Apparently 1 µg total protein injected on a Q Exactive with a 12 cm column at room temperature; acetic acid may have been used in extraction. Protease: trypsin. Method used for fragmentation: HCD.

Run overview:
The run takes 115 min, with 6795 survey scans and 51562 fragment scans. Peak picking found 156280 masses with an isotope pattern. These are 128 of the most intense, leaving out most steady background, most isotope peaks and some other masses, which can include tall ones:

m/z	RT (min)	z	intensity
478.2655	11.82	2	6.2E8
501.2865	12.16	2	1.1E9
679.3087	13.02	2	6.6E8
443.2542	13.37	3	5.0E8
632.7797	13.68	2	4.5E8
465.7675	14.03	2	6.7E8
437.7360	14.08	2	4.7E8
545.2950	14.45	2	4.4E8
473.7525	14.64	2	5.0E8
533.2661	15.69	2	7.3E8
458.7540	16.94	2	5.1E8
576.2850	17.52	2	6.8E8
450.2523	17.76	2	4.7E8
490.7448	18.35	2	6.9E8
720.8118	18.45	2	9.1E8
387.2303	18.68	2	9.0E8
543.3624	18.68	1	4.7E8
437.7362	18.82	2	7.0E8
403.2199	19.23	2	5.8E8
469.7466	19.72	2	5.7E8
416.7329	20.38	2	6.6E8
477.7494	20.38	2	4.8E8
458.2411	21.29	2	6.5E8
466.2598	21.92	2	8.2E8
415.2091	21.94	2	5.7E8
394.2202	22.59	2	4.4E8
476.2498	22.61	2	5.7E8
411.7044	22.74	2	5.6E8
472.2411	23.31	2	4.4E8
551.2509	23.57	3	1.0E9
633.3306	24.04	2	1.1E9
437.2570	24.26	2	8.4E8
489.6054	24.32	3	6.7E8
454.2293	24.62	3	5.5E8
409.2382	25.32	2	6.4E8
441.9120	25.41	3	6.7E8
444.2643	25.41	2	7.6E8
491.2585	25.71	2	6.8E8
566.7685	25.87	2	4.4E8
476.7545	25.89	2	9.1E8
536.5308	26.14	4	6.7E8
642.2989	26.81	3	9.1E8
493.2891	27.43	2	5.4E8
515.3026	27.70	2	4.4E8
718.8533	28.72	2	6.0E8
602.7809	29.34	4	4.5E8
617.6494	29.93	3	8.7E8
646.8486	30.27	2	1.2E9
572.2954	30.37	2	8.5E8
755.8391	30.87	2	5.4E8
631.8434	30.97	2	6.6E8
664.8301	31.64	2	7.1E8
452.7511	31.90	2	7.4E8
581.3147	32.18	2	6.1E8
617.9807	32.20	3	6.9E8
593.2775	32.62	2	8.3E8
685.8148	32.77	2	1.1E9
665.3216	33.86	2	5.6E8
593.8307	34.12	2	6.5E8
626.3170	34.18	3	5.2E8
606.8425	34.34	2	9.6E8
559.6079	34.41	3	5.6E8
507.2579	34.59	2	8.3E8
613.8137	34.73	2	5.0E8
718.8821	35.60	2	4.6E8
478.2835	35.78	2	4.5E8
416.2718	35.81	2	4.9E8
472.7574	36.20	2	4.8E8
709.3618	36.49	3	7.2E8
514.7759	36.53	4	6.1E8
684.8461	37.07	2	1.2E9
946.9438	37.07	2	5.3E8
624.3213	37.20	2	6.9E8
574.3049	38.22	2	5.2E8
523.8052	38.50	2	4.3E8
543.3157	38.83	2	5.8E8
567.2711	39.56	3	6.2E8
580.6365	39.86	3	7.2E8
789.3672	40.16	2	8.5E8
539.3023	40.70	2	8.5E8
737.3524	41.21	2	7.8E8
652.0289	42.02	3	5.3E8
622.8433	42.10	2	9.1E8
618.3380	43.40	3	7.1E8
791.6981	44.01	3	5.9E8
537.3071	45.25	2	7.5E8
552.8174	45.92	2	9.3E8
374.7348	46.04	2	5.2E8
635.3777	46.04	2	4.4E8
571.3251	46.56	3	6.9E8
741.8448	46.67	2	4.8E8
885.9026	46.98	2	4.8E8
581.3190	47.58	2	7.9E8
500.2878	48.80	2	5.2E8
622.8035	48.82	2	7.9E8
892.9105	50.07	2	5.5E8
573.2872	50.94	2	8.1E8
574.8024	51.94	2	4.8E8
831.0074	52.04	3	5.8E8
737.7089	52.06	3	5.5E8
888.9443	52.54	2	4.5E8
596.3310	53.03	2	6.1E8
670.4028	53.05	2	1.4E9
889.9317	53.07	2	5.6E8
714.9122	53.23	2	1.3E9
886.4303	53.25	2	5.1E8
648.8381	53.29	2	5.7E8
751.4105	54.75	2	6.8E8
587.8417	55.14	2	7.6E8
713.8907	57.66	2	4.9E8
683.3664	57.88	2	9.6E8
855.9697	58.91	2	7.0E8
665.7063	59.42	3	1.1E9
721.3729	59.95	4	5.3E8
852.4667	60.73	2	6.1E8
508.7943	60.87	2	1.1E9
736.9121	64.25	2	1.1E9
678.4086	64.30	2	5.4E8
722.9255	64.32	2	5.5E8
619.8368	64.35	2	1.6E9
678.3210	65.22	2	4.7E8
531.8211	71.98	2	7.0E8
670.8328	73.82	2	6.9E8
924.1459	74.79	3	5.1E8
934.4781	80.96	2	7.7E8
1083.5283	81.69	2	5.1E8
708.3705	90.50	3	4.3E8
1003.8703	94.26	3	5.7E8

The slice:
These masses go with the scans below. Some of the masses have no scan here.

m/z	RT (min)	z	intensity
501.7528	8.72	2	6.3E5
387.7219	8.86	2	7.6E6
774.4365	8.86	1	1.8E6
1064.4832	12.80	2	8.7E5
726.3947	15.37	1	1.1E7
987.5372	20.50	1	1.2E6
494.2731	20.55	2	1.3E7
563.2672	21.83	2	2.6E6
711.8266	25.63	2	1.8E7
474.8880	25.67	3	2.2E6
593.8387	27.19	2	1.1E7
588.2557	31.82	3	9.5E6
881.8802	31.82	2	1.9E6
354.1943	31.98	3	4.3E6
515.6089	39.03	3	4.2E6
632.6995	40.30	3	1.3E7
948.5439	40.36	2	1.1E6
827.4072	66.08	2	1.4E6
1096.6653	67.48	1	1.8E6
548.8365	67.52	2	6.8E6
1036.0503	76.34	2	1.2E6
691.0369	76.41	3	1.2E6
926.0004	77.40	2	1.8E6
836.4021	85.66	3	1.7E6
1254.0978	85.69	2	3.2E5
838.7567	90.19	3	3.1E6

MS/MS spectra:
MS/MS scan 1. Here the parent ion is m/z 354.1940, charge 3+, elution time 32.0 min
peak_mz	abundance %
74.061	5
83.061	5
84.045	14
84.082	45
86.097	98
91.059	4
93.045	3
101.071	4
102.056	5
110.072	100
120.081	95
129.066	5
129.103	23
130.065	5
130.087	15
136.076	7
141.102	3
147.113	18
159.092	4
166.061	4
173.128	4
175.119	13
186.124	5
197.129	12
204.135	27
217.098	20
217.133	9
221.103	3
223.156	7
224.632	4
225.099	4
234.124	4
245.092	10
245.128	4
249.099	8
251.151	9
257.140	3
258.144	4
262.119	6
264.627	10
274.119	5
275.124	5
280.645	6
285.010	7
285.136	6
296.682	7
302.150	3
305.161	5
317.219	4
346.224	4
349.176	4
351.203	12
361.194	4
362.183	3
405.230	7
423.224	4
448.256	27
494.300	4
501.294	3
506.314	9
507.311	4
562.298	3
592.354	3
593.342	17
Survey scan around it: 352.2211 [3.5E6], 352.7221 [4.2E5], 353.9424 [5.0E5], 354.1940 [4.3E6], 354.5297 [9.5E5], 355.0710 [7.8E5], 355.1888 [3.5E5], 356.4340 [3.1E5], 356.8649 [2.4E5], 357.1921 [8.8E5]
Rank 1: HLIHHFEK (65%); alternatively something unlisted (35%)
Annotation:
- imm H, 110.072
- imm L/I, 86.097
- imm F, 120.081
- imm K-17, 84.082
- y1-18, 129.103
- y1, 147.113
- y1-17, 130.087
- imm E-18, 84.045
- b2, 251.151
- a2, 223.156
- internal HF, 285.136
- y4^2, 280.645
- internal HH, 275.124
- y1^2, 74.061
- imm E, 102.056
- y2-18, 258.144
- b3-18, 346.224
- y3, 423.224
- y5^2, 349.176
- b4, 501.294
- internal HF-28, 257.140

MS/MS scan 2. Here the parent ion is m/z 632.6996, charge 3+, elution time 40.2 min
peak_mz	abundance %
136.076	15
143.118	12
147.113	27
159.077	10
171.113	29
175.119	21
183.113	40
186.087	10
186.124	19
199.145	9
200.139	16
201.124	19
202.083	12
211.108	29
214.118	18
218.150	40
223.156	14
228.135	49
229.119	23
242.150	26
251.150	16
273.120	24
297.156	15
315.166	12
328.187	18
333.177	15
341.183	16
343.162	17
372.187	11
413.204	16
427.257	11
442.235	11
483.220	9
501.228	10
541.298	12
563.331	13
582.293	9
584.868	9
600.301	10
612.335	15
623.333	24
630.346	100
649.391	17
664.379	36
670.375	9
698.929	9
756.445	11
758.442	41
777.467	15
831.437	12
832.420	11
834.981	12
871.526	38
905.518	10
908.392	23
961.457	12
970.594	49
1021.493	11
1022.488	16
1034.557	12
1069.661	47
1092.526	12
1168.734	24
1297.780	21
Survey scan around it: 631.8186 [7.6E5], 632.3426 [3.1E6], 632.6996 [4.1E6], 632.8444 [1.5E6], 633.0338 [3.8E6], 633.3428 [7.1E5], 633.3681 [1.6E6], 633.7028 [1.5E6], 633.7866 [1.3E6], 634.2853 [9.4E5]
Rank 1: LNSANVEVVVIKPTVDAK (99%)
Annotation:
- y6, 630.346
- b2, 228.135
- y9, 970.594
- y10, 1069.661
- y7, 758.442
- y2, 218.150
- y8, 871.526
- b2-17, 211.108
- y1, 147.113
- y11, 1168.734
- internal NSA, 273.120
- internal VE, 229.119
- y12, 1297.780
- internal NV-28, 186.124
- y2-17, 201.124
- internal NV, 214.118
- internal VEV, 328.187
- y12^2, 649.391
- internal NVE, 343.162
- internal PTVD, 413.204
- a2, 200.139
- y6-18, 612.335
- b3-18, 297.156
- y3, 333.177
- y16^2, 834.981
- internal NS, 202.083
- b3, 315.166
- y8-18^2, 427.257
- internal SANV, 372.187
- internal AN, 186.087
- internal SA, 159.077
- b6-17, 582.293
- y13^2, 698.929
- b5-17, 483.220
- internal VV, 199.145
- y11^2, 584.868

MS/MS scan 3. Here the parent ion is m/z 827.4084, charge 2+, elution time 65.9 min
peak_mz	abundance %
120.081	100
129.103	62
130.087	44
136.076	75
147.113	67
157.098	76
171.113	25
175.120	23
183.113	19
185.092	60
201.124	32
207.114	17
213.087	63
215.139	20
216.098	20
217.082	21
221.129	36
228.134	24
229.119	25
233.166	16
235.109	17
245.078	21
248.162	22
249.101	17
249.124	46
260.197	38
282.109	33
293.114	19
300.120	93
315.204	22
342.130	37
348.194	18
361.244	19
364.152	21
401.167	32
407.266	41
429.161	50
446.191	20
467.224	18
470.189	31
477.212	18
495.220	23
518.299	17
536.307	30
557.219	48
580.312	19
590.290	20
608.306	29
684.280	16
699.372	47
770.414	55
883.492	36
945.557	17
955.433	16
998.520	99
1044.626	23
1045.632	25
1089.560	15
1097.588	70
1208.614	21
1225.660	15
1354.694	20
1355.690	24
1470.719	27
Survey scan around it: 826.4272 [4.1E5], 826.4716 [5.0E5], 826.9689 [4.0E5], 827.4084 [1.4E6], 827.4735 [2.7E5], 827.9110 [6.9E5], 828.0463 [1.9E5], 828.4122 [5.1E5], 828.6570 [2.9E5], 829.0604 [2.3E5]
Rank 1: SPDEQVDIAYEFLK (99%)
Annotation:
- imm F, 120.081
- y8, 998.520
- b3, 300.120
- a2, 157.098
- imm Y, 136.076
- y9, 1097.588
- y1, 147.113
- internal PD, 213.087
- y1-18, 129.103
- b2, 185.092
- y6, 770.414
- b4, 429.161
- b5, 557.219
- y5, 699.372
- y1-17, 130.087
- y3, 407.266
- y2, 260.197
- internal PDE, 342.130
- y7, 883.492
- b3-18, 282.109
- internal DI-28, 201.124
- a4, 401.167
- internal PDEQ, 470.189
- y4, 536.307
- internal DI, 229.119
- y11 isotope, 1355.690
- internal QV, 228.134
- internal DE, 245.078
- y10-17, 1208.614
- internal DE-28, 217.082
- internal AYE, 364.152
- y11, 1354.694
- internal YE, 293.114
- internal IAY, 348.194
- internal AY, 235.109
- y4-18, 518.299
- internal AY-28, 207.114
- b9, 955.433
- internal PDEQVD, 684.280

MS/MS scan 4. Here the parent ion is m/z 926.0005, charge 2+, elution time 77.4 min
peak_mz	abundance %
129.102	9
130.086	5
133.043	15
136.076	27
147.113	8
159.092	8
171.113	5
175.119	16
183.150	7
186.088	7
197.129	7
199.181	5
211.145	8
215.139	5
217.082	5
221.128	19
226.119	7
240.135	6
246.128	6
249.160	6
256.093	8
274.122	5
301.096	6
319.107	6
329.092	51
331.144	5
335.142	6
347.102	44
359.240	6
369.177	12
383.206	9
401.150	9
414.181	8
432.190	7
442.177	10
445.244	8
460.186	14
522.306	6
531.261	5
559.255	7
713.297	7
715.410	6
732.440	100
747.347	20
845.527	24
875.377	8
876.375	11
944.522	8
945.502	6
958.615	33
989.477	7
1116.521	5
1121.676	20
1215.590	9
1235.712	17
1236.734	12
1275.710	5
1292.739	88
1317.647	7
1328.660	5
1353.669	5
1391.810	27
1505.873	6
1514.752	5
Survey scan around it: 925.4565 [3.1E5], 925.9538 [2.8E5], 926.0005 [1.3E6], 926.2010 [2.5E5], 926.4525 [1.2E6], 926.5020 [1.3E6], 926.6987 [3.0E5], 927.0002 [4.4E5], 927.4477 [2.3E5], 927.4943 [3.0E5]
Rank 1: EGC(cam)LVGNYLIPLYAIR (99%)
Annotation:
- y6, 732.440
- y11, 1292.739
- b3-18, 329.092
- b3, 347.102
- y8, 958.615
- y12, 1391.810
- imm Y, 136.076
- y7, 845.527
- y9, 1121.676
- y10, 1235.712
- y1, 175.119
- imm C(cam), 133.043
- b4, 460.186
- b4-18, 442.177
- b8-18, 875.377
- internal IP, 211.145
- internal PLYA, 445.244
- internal IP-28, 183.150
- b7-17, 713.297
- a4, 432.190
- b5, 559.255
- y3, 359.240
- y6-17, 715.410
- internal C(cam)L-28, 246.128
- y4, 522.306
- a3, 319.107
- internal GC(cam)L, 331.144
- y11-17, 1275.710
- internal C(cam)L, 274.122
- a5, 531.261

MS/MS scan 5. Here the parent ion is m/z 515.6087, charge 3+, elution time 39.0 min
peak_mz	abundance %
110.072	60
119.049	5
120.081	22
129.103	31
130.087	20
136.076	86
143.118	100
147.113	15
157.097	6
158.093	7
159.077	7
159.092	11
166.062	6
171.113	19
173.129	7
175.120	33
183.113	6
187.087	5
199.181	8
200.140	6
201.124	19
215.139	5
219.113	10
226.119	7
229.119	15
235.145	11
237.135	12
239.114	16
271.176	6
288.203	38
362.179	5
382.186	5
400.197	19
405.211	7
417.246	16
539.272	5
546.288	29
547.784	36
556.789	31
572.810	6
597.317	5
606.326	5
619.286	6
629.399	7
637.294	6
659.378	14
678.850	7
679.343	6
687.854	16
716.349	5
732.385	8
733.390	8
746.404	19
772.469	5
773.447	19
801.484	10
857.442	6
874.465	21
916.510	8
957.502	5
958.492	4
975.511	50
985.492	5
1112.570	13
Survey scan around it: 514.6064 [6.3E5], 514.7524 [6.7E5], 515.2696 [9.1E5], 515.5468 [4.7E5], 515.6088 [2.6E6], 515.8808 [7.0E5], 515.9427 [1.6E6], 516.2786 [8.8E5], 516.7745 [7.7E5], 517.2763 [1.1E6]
Rank 1: GLYVHTQSLEELR (99%)
Annotation:
- a2, 143.118
- imm Y, 136.076
- imm H, 110.072
- y8, 975.511
- y2, 288.203
- y9-18^2, 547.784
- y1, 175.120
- y9^2, 556.789
- y4, 546.288
- y7, 874.465
- b2, 171.113
- y6, 746.404
- internal YVH, 400.197
- internal SL, 201.124
- y3, 417.246
- y11^2, 687.854
- internal HT, 239.114
- y5, 659.378
- y9, 1112.570
- internal VH, 237.135
- internal SL-28, 173.129
- y1-17, 158.093
- y11-18^2, 678.850
- internal SL-18, 183.113
- y7-17, 857.442
- y11-17^2, 679.343
- y2-17, 271.176
- y10^2, 606.326
- y8-18, 957.502
- y10-18^2, 597.317
- y8-17, 958.492

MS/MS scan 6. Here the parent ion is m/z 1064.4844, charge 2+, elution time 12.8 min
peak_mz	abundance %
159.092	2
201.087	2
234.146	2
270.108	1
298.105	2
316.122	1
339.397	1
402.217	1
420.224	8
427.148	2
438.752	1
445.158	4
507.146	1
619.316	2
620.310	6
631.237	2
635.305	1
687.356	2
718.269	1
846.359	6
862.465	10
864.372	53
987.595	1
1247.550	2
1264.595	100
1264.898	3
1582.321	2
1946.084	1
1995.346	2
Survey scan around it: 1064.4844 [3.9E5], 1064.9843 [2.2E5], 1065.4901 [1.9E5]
Rank 1: no confident match

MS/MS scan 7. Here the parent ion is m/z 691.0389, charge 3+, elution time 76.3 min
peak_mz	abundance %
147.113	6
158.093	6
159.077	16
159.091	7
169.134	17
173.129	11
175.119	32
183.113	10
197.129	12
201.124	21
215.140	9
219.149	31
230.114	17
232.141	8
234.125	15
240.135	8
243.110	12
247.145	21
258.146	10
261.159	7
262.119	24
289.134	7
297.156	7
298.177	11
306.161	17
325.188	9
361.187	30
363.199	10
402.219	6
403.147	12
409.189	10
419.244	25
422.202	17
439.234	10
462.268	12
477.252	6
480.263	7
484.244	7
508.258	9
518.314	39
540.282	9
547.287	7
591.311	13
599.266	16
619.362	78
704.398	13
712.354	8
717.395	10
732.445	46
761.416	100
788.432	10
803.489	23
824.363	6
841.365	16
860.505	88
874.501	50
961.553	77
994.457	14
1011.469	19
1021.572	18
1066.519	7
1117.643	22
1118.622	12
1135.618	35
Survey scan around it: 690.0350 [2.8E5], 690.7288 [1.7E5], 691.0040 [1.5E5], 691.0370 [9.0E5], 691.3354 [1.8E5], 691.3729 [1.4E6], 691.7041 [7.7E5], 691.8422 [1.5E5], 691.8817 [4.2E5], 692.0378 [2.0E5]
Rank 1: AGNPVTADDIGVTGALTVLMR (90%)
Annotation:
- y8, 860.505
- y5, 619.362
- y9, 961.553
- y6, 732.445
- y4, 518.314
- y1, 175.119
- y3, 419.244
- y7, 803.489
- y11, 1117.643
- internal VT, 201.124
- b11, 1011.469
- internal PV-28, 169.134
- internal TGA, 230.114
- y2, 306.161
- b5-17, 422.202
- b9, 841.365
- internal PVTADD, 599.266
- internal TG, 159.077
- b11-17, 994.457
- internal TADD, 403.147
- b3, 243.110
- internal PV, 197.129
- internal VT-28, 173.129
- internal PVT, 298.177
- internal GVT, 258.146
- b5, 439.234
- internal VT-18, 183.113
- b6, 540.282
- internal LT, 215.140
- internal GVT-18, 240.135
- y2-17, 289.134
- internal PVTAD, 484.244
- y3-17, 402.219
- y1-17, 158.093
Further peaks fit a co-eluting peptide: VFNFLGLEVSTR (2+, m/z 691.38): b2 247.145, b3 361.187, y3 363.199, y4 462.268, b4 508.258, y5 591.311, y6 704.398, y7 761.416, y8 874.501, y9 1021.572, y10 1135.618

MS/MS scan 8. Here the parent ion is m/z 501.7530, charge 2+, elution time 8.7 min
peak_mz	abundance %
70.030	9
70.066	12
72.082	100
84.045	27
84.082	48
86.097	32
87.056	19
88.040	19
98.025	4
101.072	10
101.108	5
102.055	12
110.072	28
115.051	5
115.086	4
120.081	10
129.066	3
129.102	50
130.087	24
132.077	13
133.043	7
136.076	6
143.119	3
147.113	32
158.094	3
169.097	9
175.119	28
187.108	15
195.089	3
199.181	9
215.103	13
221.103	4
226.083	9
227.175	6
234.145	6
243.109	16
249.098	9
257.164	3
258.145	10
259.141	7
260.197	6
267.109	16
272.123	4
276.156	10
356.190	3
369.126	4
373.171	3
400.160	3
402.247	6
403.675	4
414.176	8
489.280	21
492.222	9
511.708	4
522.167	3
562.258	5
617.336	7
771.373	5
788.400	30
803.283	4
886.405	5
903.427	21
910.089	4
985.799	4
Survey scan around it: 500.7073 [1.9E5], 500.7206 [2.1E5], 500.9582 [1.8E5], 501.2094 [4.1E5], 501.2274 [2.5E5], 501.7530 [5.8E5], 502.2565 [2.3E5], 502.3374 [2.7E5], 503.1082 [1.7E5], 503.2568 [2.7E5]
Rank 1: VDGNQSNLR (99%)
Annotation:
- imm V, 72.082
- imm L/I, 86.097
- y7, 788.400
- y1, 175.119
- imm Q-17, 84.045
- y8, 903.427
- y4, 489.280
- imm D, 88.040
- imm N, 87.056
- a2, 187.108
- b2, 215.103
- imm Q, 101.072
- y5, 617.336
- y3, 402.247
- y8-17, 886.405
- y7-17, 771.373
- b3, 272.123
- y1-17, 158.094

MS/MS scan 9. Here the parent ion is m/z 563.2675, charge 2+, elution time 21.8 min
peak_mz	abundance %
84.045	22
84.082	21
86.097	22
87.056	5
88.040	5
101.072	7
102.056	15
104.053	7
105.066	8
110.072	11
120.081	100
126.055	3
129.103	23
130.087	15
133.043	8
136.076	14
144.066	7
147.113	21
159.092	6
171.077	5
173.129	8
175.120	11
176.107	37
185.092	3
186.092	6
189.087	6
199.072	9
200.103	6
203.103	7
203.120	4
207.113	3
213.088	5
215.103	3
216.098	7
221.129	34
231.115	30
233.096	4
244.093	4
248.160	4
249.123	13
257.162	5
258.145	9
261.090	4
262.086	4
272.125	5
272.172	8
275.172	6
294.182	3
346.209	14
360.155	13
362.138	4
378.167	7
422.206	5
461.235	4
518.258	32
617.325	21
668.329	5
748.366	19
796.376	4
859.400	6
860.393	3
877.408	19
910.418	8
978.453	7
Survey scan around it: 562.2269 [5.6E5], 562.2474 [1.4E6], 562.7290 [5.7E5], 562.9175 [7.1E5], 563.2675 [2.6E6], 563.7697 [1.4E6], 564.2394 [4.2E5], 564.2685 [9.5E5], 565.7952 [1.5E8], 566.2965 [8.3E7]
Rank 1: FTEMVGDAQK (99%)
Annotation:
- imm F, 120.081
- a2, 221.129
- y5, 518.258
- b2-18, 231.115
- y1-18, 129.103
- imm E-18, 84.045
- y1, 147.113
- imm K-17, 84.082
- y6, 617.325
- y7, 748.366
- y8, 877.408
- imm E, 102.056
- y1-17, 130.087
- y3, 346.209
- b2, 249.123
- b3-18, 360.155
- y2-17, 258.145
- y9, 978.453
- imm M, 104.053
- b3, 378.167
- imm Q, 101.072
- y2, 275.172
- y8-18, 859.400
- internal AQ, 200.103
- y2-18, 257.162
- internal VGD, 272.125
- imm D, 88.040
- y4, 461.235
- internal TEM, 362.138
- internal EM-28, 233.096
- internal GDA, 244.093
- internal EM, 261.090

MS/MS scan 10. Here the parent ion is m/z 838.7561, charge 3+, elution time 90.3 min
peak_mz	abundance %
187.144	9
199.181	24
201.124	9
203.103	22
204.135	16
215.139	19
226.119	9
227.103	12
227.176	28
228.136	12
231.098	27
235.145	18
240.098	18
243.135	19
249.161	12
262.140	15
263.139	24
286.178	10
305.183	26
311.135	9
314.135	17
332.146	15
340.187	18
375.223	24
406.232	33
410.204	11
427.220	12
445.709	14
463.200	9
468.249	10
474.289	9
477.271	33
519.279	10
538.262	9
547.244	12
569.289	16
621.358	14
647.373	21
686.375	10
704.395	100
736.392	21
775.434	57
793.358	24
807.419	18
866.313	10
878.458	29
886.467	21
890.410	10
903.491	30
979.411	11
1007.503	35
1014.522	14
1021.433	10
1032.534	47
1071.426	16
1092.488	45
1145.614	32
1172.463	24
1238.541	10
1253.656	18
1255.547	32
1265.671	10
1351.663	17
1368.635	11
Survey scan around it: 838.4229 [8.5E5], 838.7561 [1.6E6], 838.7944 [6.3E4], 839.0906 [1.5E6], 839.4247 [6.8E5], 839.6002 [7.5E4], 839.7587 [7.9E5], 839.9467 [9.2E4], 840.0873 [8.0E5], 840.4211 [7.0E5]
Rank 1: TETLAALTNFTSGSIEAADFVLDK (90%)
Annotation:
- y9, 1007.503
- y8, 878.458
- b2, 231.098
- y3, 375.223
- a2, 203.103
- y6, 736.392
- y7, 807.419
- y13, 1351.663
- b3-18, 314.135
- b6-18, 569.289
- y2, 262.140
- b3, 332.146
- y5, 621.358
- b4-18, 427.220
- internal TLA, 286.178
- y4, 474.289
Further peaks fit a co-eluting peptide: LLYEC(cam)NPMAYIIEQAGGLATTGK (3+, m/z 838.42): y2 204.135, b2 227.176, y3 305.183, b4 519.279, y7 647.373, y8 704.395, y9 775.434, b6 793.358, b7 890.410, y10 903.491, y11 1032.534, b9 1092.488, y12 1145.614, b10 1255.547, b11 1368.635

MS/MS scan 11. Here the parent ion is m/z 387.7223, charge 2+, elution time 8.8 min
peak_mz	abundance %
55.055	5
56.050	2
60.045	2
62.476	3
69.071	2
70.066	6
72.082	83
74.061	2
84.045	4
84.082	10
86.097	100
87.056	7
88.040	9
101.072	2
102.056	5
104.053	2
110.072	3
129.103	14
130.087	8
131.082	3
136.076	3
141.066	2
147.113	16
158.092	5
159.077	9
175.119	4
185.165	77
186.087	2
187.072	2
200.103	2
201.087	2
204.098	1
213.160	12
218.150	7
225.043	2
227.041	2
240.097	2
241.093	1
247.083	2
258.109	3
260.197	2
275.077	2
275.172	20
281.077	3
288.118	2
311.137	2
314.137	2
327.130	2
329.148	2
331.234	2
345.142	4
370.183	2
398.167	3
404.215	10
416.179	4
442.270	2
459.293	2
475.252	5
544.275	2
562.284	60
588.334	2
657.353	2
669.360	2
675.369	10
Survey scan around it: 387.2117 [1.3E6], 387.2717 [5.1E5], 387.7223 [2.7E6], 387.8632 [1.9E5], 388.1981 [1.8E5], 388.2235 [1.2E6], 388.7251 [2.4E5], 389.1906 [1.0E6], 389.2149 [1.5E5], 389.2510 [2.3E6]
Rank 1: VISAEGAK (99%)
Annotation:
- imm L/I, 86.097
- imm V, 72.082
- a2, 185.165
- y6, 562.284
- y3, 275.172
- y1, 147.113
- y1-18, 129.103
- b2, 213.160
- imm K-17, 84.082
- y7, 675.369
- y4, 404.215
- internal SA, 159.077
- y1-17, 130.087
- y2, 218.150
- y5, 475.252
- imm E, 102.056
- imm E-18, 84.045
- internal SAEG, 345.142
- internal AEG, 258.109
- internal SA-28, 131.082
- internal EG, 187.072
- internal AEG-18, 240.097
- internal SA-18, 141.066
- internal AE, 201.087
- internal SAE, 288.118
- y7-18, 657.353
- imm S, 60.045
- internal AEGA, 329.148
- y6-18, 544.275

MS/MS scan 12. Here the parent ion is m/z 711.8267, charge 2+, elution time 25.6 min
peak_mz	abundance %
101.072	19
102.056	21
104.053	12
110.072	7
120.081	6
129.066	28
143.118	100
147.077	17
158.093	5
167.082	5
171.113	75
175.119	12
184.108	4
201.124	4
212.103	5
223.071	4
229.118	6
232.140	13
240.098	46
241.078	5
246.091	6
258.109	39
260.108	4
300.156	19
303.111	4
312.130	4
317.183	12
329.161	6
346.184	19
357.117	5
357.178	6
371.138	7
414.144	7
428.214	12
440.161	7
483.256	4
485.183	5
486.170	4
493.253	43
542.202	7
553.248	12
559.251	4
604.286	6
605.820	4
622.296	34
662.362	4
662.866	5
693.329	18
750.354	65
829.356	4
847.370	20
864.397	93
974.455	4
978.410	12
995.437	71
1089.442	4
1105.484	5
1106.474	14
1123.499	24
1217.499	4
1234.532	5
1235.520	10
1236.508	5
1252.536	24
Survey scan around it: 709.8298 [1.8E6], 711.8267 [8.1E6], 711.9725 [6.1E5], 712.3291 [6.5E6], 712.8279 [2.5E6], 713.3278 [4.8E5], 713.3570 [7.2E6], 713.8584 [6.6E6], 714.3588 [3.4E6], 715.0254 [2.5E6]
Rank 1: AVEQMNGAEFNGR (99%)
Annotation:
- a2, 143.118
- y8, 864.397
- b2, 171.113
- y9, 995.437
- y7, 750.354
- internal EQ-18, 240.098
- y4, 493.253
- internal EQ, 258.109
- y5, 622.296
- internal GA, 129.066
- y10, 1123.499
- y11, 1252.536
- imm E, 102.056
- y8-17, 847.370
- imm Q, 101.072
- b3, 300.156
- y3, 346.184
- y6, 693.329
- y10-17, 1106.474
- y2, 232.140
- y1, 175.119
- b4, 428.214
- y10-18^2, 553.248
- imm M, 104.053
- y9-17, 978.410
- y11-17, 1235.520
- imm F, 120.081
- internal VEQ, 357.178
- internal MN, 246.091
- y5-18, 604.286
- internal VE, 229.118
- y3-17, 329.161
- y11-18, 1234.532
- y10-18, 1105.484
- y1-17, 158.093
- internal VE-28, 201.124
- internal QM, 260.108
- b5, 559.251
- internal MNG, 303.111

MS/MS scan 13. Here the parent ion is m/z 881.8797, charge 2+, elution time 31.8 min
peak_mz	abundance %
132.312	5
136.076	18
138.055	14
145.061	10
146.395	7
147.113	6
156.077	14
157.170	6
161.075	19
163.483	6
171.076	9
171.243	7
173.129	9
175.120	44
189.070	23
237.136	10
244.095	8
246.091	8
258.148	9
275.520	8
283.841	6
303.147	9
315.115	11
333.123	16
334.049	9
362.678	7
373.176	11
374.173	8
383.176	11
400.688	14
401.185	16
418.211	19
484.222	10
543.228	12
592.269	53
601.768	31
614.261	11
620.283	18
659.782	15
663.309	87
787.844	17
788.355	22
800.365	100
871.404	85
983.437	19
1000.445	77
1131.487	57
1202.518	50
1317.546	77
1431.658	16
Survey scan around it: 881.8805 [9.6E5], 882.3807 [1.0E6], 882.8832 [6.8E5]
Rank 1: GMGSLDAMEAHASSQDR (99%)
Annotation:
- y7, 800.365
- y6, 663.309
- y8, 871.404
- y9, 1000.445
- y12, 1317.546
- y10, 1131.487
- y5, 592.269
- y11, 1202.518
- y1, 175.120
- y11^2, 601.768
- b2, 189.070
- y3, 418.211
- a2, 161.075
- y15^2, 787.844
- b4, 333.123
- y3-17, 401.185
- b6-18, 543.228
- b7-18, 614.261
- b4-18, 315.115
- internal GS, 145.061
- internal GSL, 258.148
- b3, 246.091
- internal QD, 244.095

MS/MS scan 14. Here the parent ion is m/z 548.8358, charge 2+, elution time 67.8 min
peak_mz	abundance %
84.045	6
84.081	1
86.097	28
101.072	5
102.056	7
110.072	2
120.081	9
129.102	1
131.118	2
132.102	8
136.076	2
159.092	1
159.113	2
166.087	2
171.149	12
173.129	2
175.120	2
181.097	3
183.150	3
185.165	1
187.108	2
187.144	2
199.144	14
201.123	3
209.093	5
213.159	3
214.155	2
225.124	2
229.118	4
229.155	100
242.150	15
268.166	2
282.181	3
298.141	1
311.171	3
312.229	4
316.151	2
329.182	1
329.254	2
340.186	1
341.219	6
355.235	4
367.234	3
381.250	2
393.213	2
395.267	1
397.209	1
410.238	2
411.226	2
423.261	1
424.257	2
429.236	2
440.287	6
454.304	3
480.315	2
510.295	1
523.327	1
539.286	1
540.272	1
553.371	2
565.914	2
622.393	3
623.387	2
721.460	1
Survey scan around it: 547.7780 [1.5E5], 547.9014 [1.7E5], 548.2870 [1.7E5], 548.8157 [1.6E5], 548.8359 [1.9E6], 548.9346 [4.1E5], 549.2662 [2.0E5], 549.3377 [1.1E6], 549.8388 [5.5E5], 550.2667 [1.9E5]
Rank 1: VVLQLSVEPL (99%)
Annotation:
- y2, 229.155
- imm L/I, 86.097
- internal LQ, 242.150
- b2, 199.144
- a2, 171.149
- y1, 132.102
- imm E, 102.056
- internal VLQ, 341.219
- b4, 440.287
- imm E-18, 84.045
- imm Q, 101.072
- b3, 312.229
- internal LQL, 355.235
- internal VE, 229.118
- internal VLQL, 454.304
- internal QLS-18, 311.171
- b6-18, 622.393
- internal LS, 201.123
- internal VL, 213.159
- internal SVE, 316.151
- b5, 553.371
- internal SV, 187.108
- internal LQ-28, 214.155
- internal LSVE, 429.236
- internal SV-28, 159.113
- internal LS-28, 173.129
- b4-17, 423.261
- internal SVE-18, 298.141
- b7-18, 721.460
- internal VL-28, 185.165
- y3-18, 340.186
- internal QLS, 329.182

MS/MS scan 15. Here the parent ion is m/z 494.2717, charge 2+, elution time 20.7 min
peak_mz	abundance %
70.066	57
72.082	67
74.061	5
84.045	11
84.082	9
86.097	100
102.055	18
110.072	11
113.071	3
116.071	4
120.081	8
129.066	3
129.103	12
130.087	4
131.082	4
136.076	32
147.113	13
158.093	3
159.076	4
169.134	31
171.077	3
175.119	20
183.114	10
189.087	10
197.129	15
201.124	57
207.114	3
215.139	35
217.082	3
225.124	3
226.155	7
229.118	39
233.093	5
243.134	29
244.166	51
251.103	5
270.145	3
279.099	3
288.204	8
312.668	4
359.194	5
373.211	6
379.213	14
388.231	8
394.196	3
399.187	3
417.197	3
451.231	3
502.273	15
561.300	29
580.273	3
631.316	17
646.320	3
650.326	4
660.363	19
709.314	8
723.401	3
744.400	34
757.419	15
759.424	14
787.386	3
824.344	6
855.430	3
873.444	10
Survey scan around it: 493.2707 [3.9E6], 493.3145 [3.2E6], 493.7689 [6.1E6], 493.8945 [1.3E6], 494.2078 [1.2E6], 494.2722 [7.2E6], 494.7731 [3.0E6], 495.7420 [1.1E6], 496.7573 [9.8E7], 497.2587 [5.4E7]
Rank 1: VEVSTIDPK (99%)
Annotation:
- imm L/I, 86.097
- imm V, 72.082
- a2, 201.124
- imm P, 70.066
- y2, 244.166
- b2, 229.118
- internal TI, 215.139
- imm E, 102.055
- internal TI-18, 197.129
- y7, 759.424
- y1, 147.113
- y1-18, 129.103
- imm E-18, 84.045
- internal ST, 189.087
- imm K-17, 84.082
- y2-18, 226.155
- imm T, 74.061
- y3, 359.194
- y1-17, 130.087
- internal ST-18, 171.077
- internal EVST, 417.197

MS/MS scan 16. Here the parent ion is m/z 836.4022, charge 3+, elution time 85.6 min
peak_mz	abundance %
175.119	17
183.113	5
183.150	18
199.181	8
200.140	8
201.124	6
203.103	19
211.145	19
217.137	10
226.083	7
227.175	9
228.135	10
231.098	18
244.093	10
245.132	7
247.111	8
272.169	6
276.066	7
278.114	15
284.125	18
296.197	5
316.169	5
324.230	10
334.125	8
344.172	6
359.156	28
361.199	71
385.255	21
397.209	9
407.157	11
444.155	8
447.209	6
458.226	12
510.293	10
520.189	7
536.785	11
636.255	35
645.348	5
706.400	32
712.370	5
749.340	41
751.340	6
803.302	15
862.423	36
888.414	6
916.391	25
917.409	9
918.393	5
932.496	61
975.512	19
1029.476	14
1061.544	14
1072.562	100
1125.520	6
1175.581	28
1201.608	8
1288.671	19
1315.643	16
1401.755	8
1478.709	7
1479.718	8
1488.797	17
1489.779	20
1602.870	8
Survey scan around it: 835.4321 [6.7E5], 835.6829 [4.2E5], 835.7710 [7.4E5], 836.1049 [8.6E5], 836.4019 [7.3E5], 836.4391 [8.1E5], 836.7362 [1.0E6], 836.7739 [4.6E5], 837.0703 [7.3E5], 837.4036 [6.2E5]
Rank 1: IMDC(cam)PADLIYNEPLLIC(cam)DWR (99%)
Annotation:
- y8, 1072.562
- y2, 361.199
- y5, 749.340
- y6, 862.423
- y4, 636.255
- b8, 916.391
- y7, 975.512
- internal PL, 211.145
- internal PAD, 284.125
- internal PL-28, 183.150
- y1, 175.119
- y10, 1315.643
- b7, 803.302
- internal YN, 278.114
- b9, 1029.476
- internal YNE, 407.157
- y8^2, 536.785
- a2, 217.137
- internal PADLI, 510.293
- internal NE, 244.093
- internal PLL, 324.230
- internal PADL, 397.209
- internal LI, 227.175
- y11 isotope, 1479.718
- y9, 1201.608
- internal LI-28, 199.181
- internal DC(cam)PA, 444.155
- b4, 520.189
- internal NE-18, 226.083
- y11, 1478.709
- internal DC(cam), 276.066
- b2, 245.132
- y2-17, 344.172
- internal PLLIC(cam)D, 712.370
Further peaks fit a co-eluting peptide: TEQVMMALLSLINEPEPSHPIR (3+, m/z 835.77): b2 231.098, b3 359.156, y3 385.255, b4 458.226, y6 706.400, y8 932.496, y9 1061.544, y10 1175.581, y11 1288.671, y12 1401.755

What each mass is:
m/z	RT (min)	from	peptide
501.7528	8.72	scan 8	VDGNQSNLR
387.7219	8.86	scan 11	VISAEGAK
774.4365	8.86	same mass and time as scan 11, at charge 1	VISAEGAK
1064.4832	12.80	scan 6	not assigned
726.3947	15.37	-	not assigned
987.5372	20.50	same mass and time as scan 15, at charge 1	VEVSTIDPK
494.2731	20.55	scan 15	VEVSTIDPK
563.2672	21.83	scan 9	FTEMVGDAQK
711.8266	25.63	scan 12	AVEQMNGAEFNGR
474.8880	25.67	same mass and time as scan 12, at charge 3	AVEQMNGAEFNGR
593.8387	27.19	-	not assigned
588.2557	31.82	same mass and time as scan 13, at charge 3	GMGSLDAMEAHASSQDR
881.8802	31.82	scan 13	GMGSLDAMEAHASSQDR
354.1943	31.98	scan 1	HLIHHFEK (uncertain)
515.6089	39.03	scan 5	GLYVHTQSLEELR
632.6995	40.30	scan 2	LNSANVEVVVIKPTVDAK
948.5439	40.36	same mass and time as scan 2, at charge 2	LNSANVEVVVIKPTVDAK
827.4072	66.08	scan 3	SPDEQVDIAYEFLK
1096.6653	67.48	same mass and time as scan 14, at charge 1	VVLQLSVEPL
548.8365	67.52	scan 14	VVLQLSVEPL
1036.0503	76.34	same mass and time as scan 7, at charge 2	AGNPVTADDIGVTGALTVLMR
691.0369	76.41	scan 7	AGNPVTADDIGVTGALTVLMR
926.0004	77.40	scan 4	EGC(cam)LVGNYLIPLYAIR
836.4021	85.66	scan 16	IMDC(cam)PADLIYNEPLLIC(cam)DWR
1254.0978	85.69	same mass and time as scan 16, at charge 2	IMDC(cam)PADLIYNEPLLIC(cam)DWR
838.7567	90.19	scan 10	TETLAALTNFTSGSIEAADFVLDK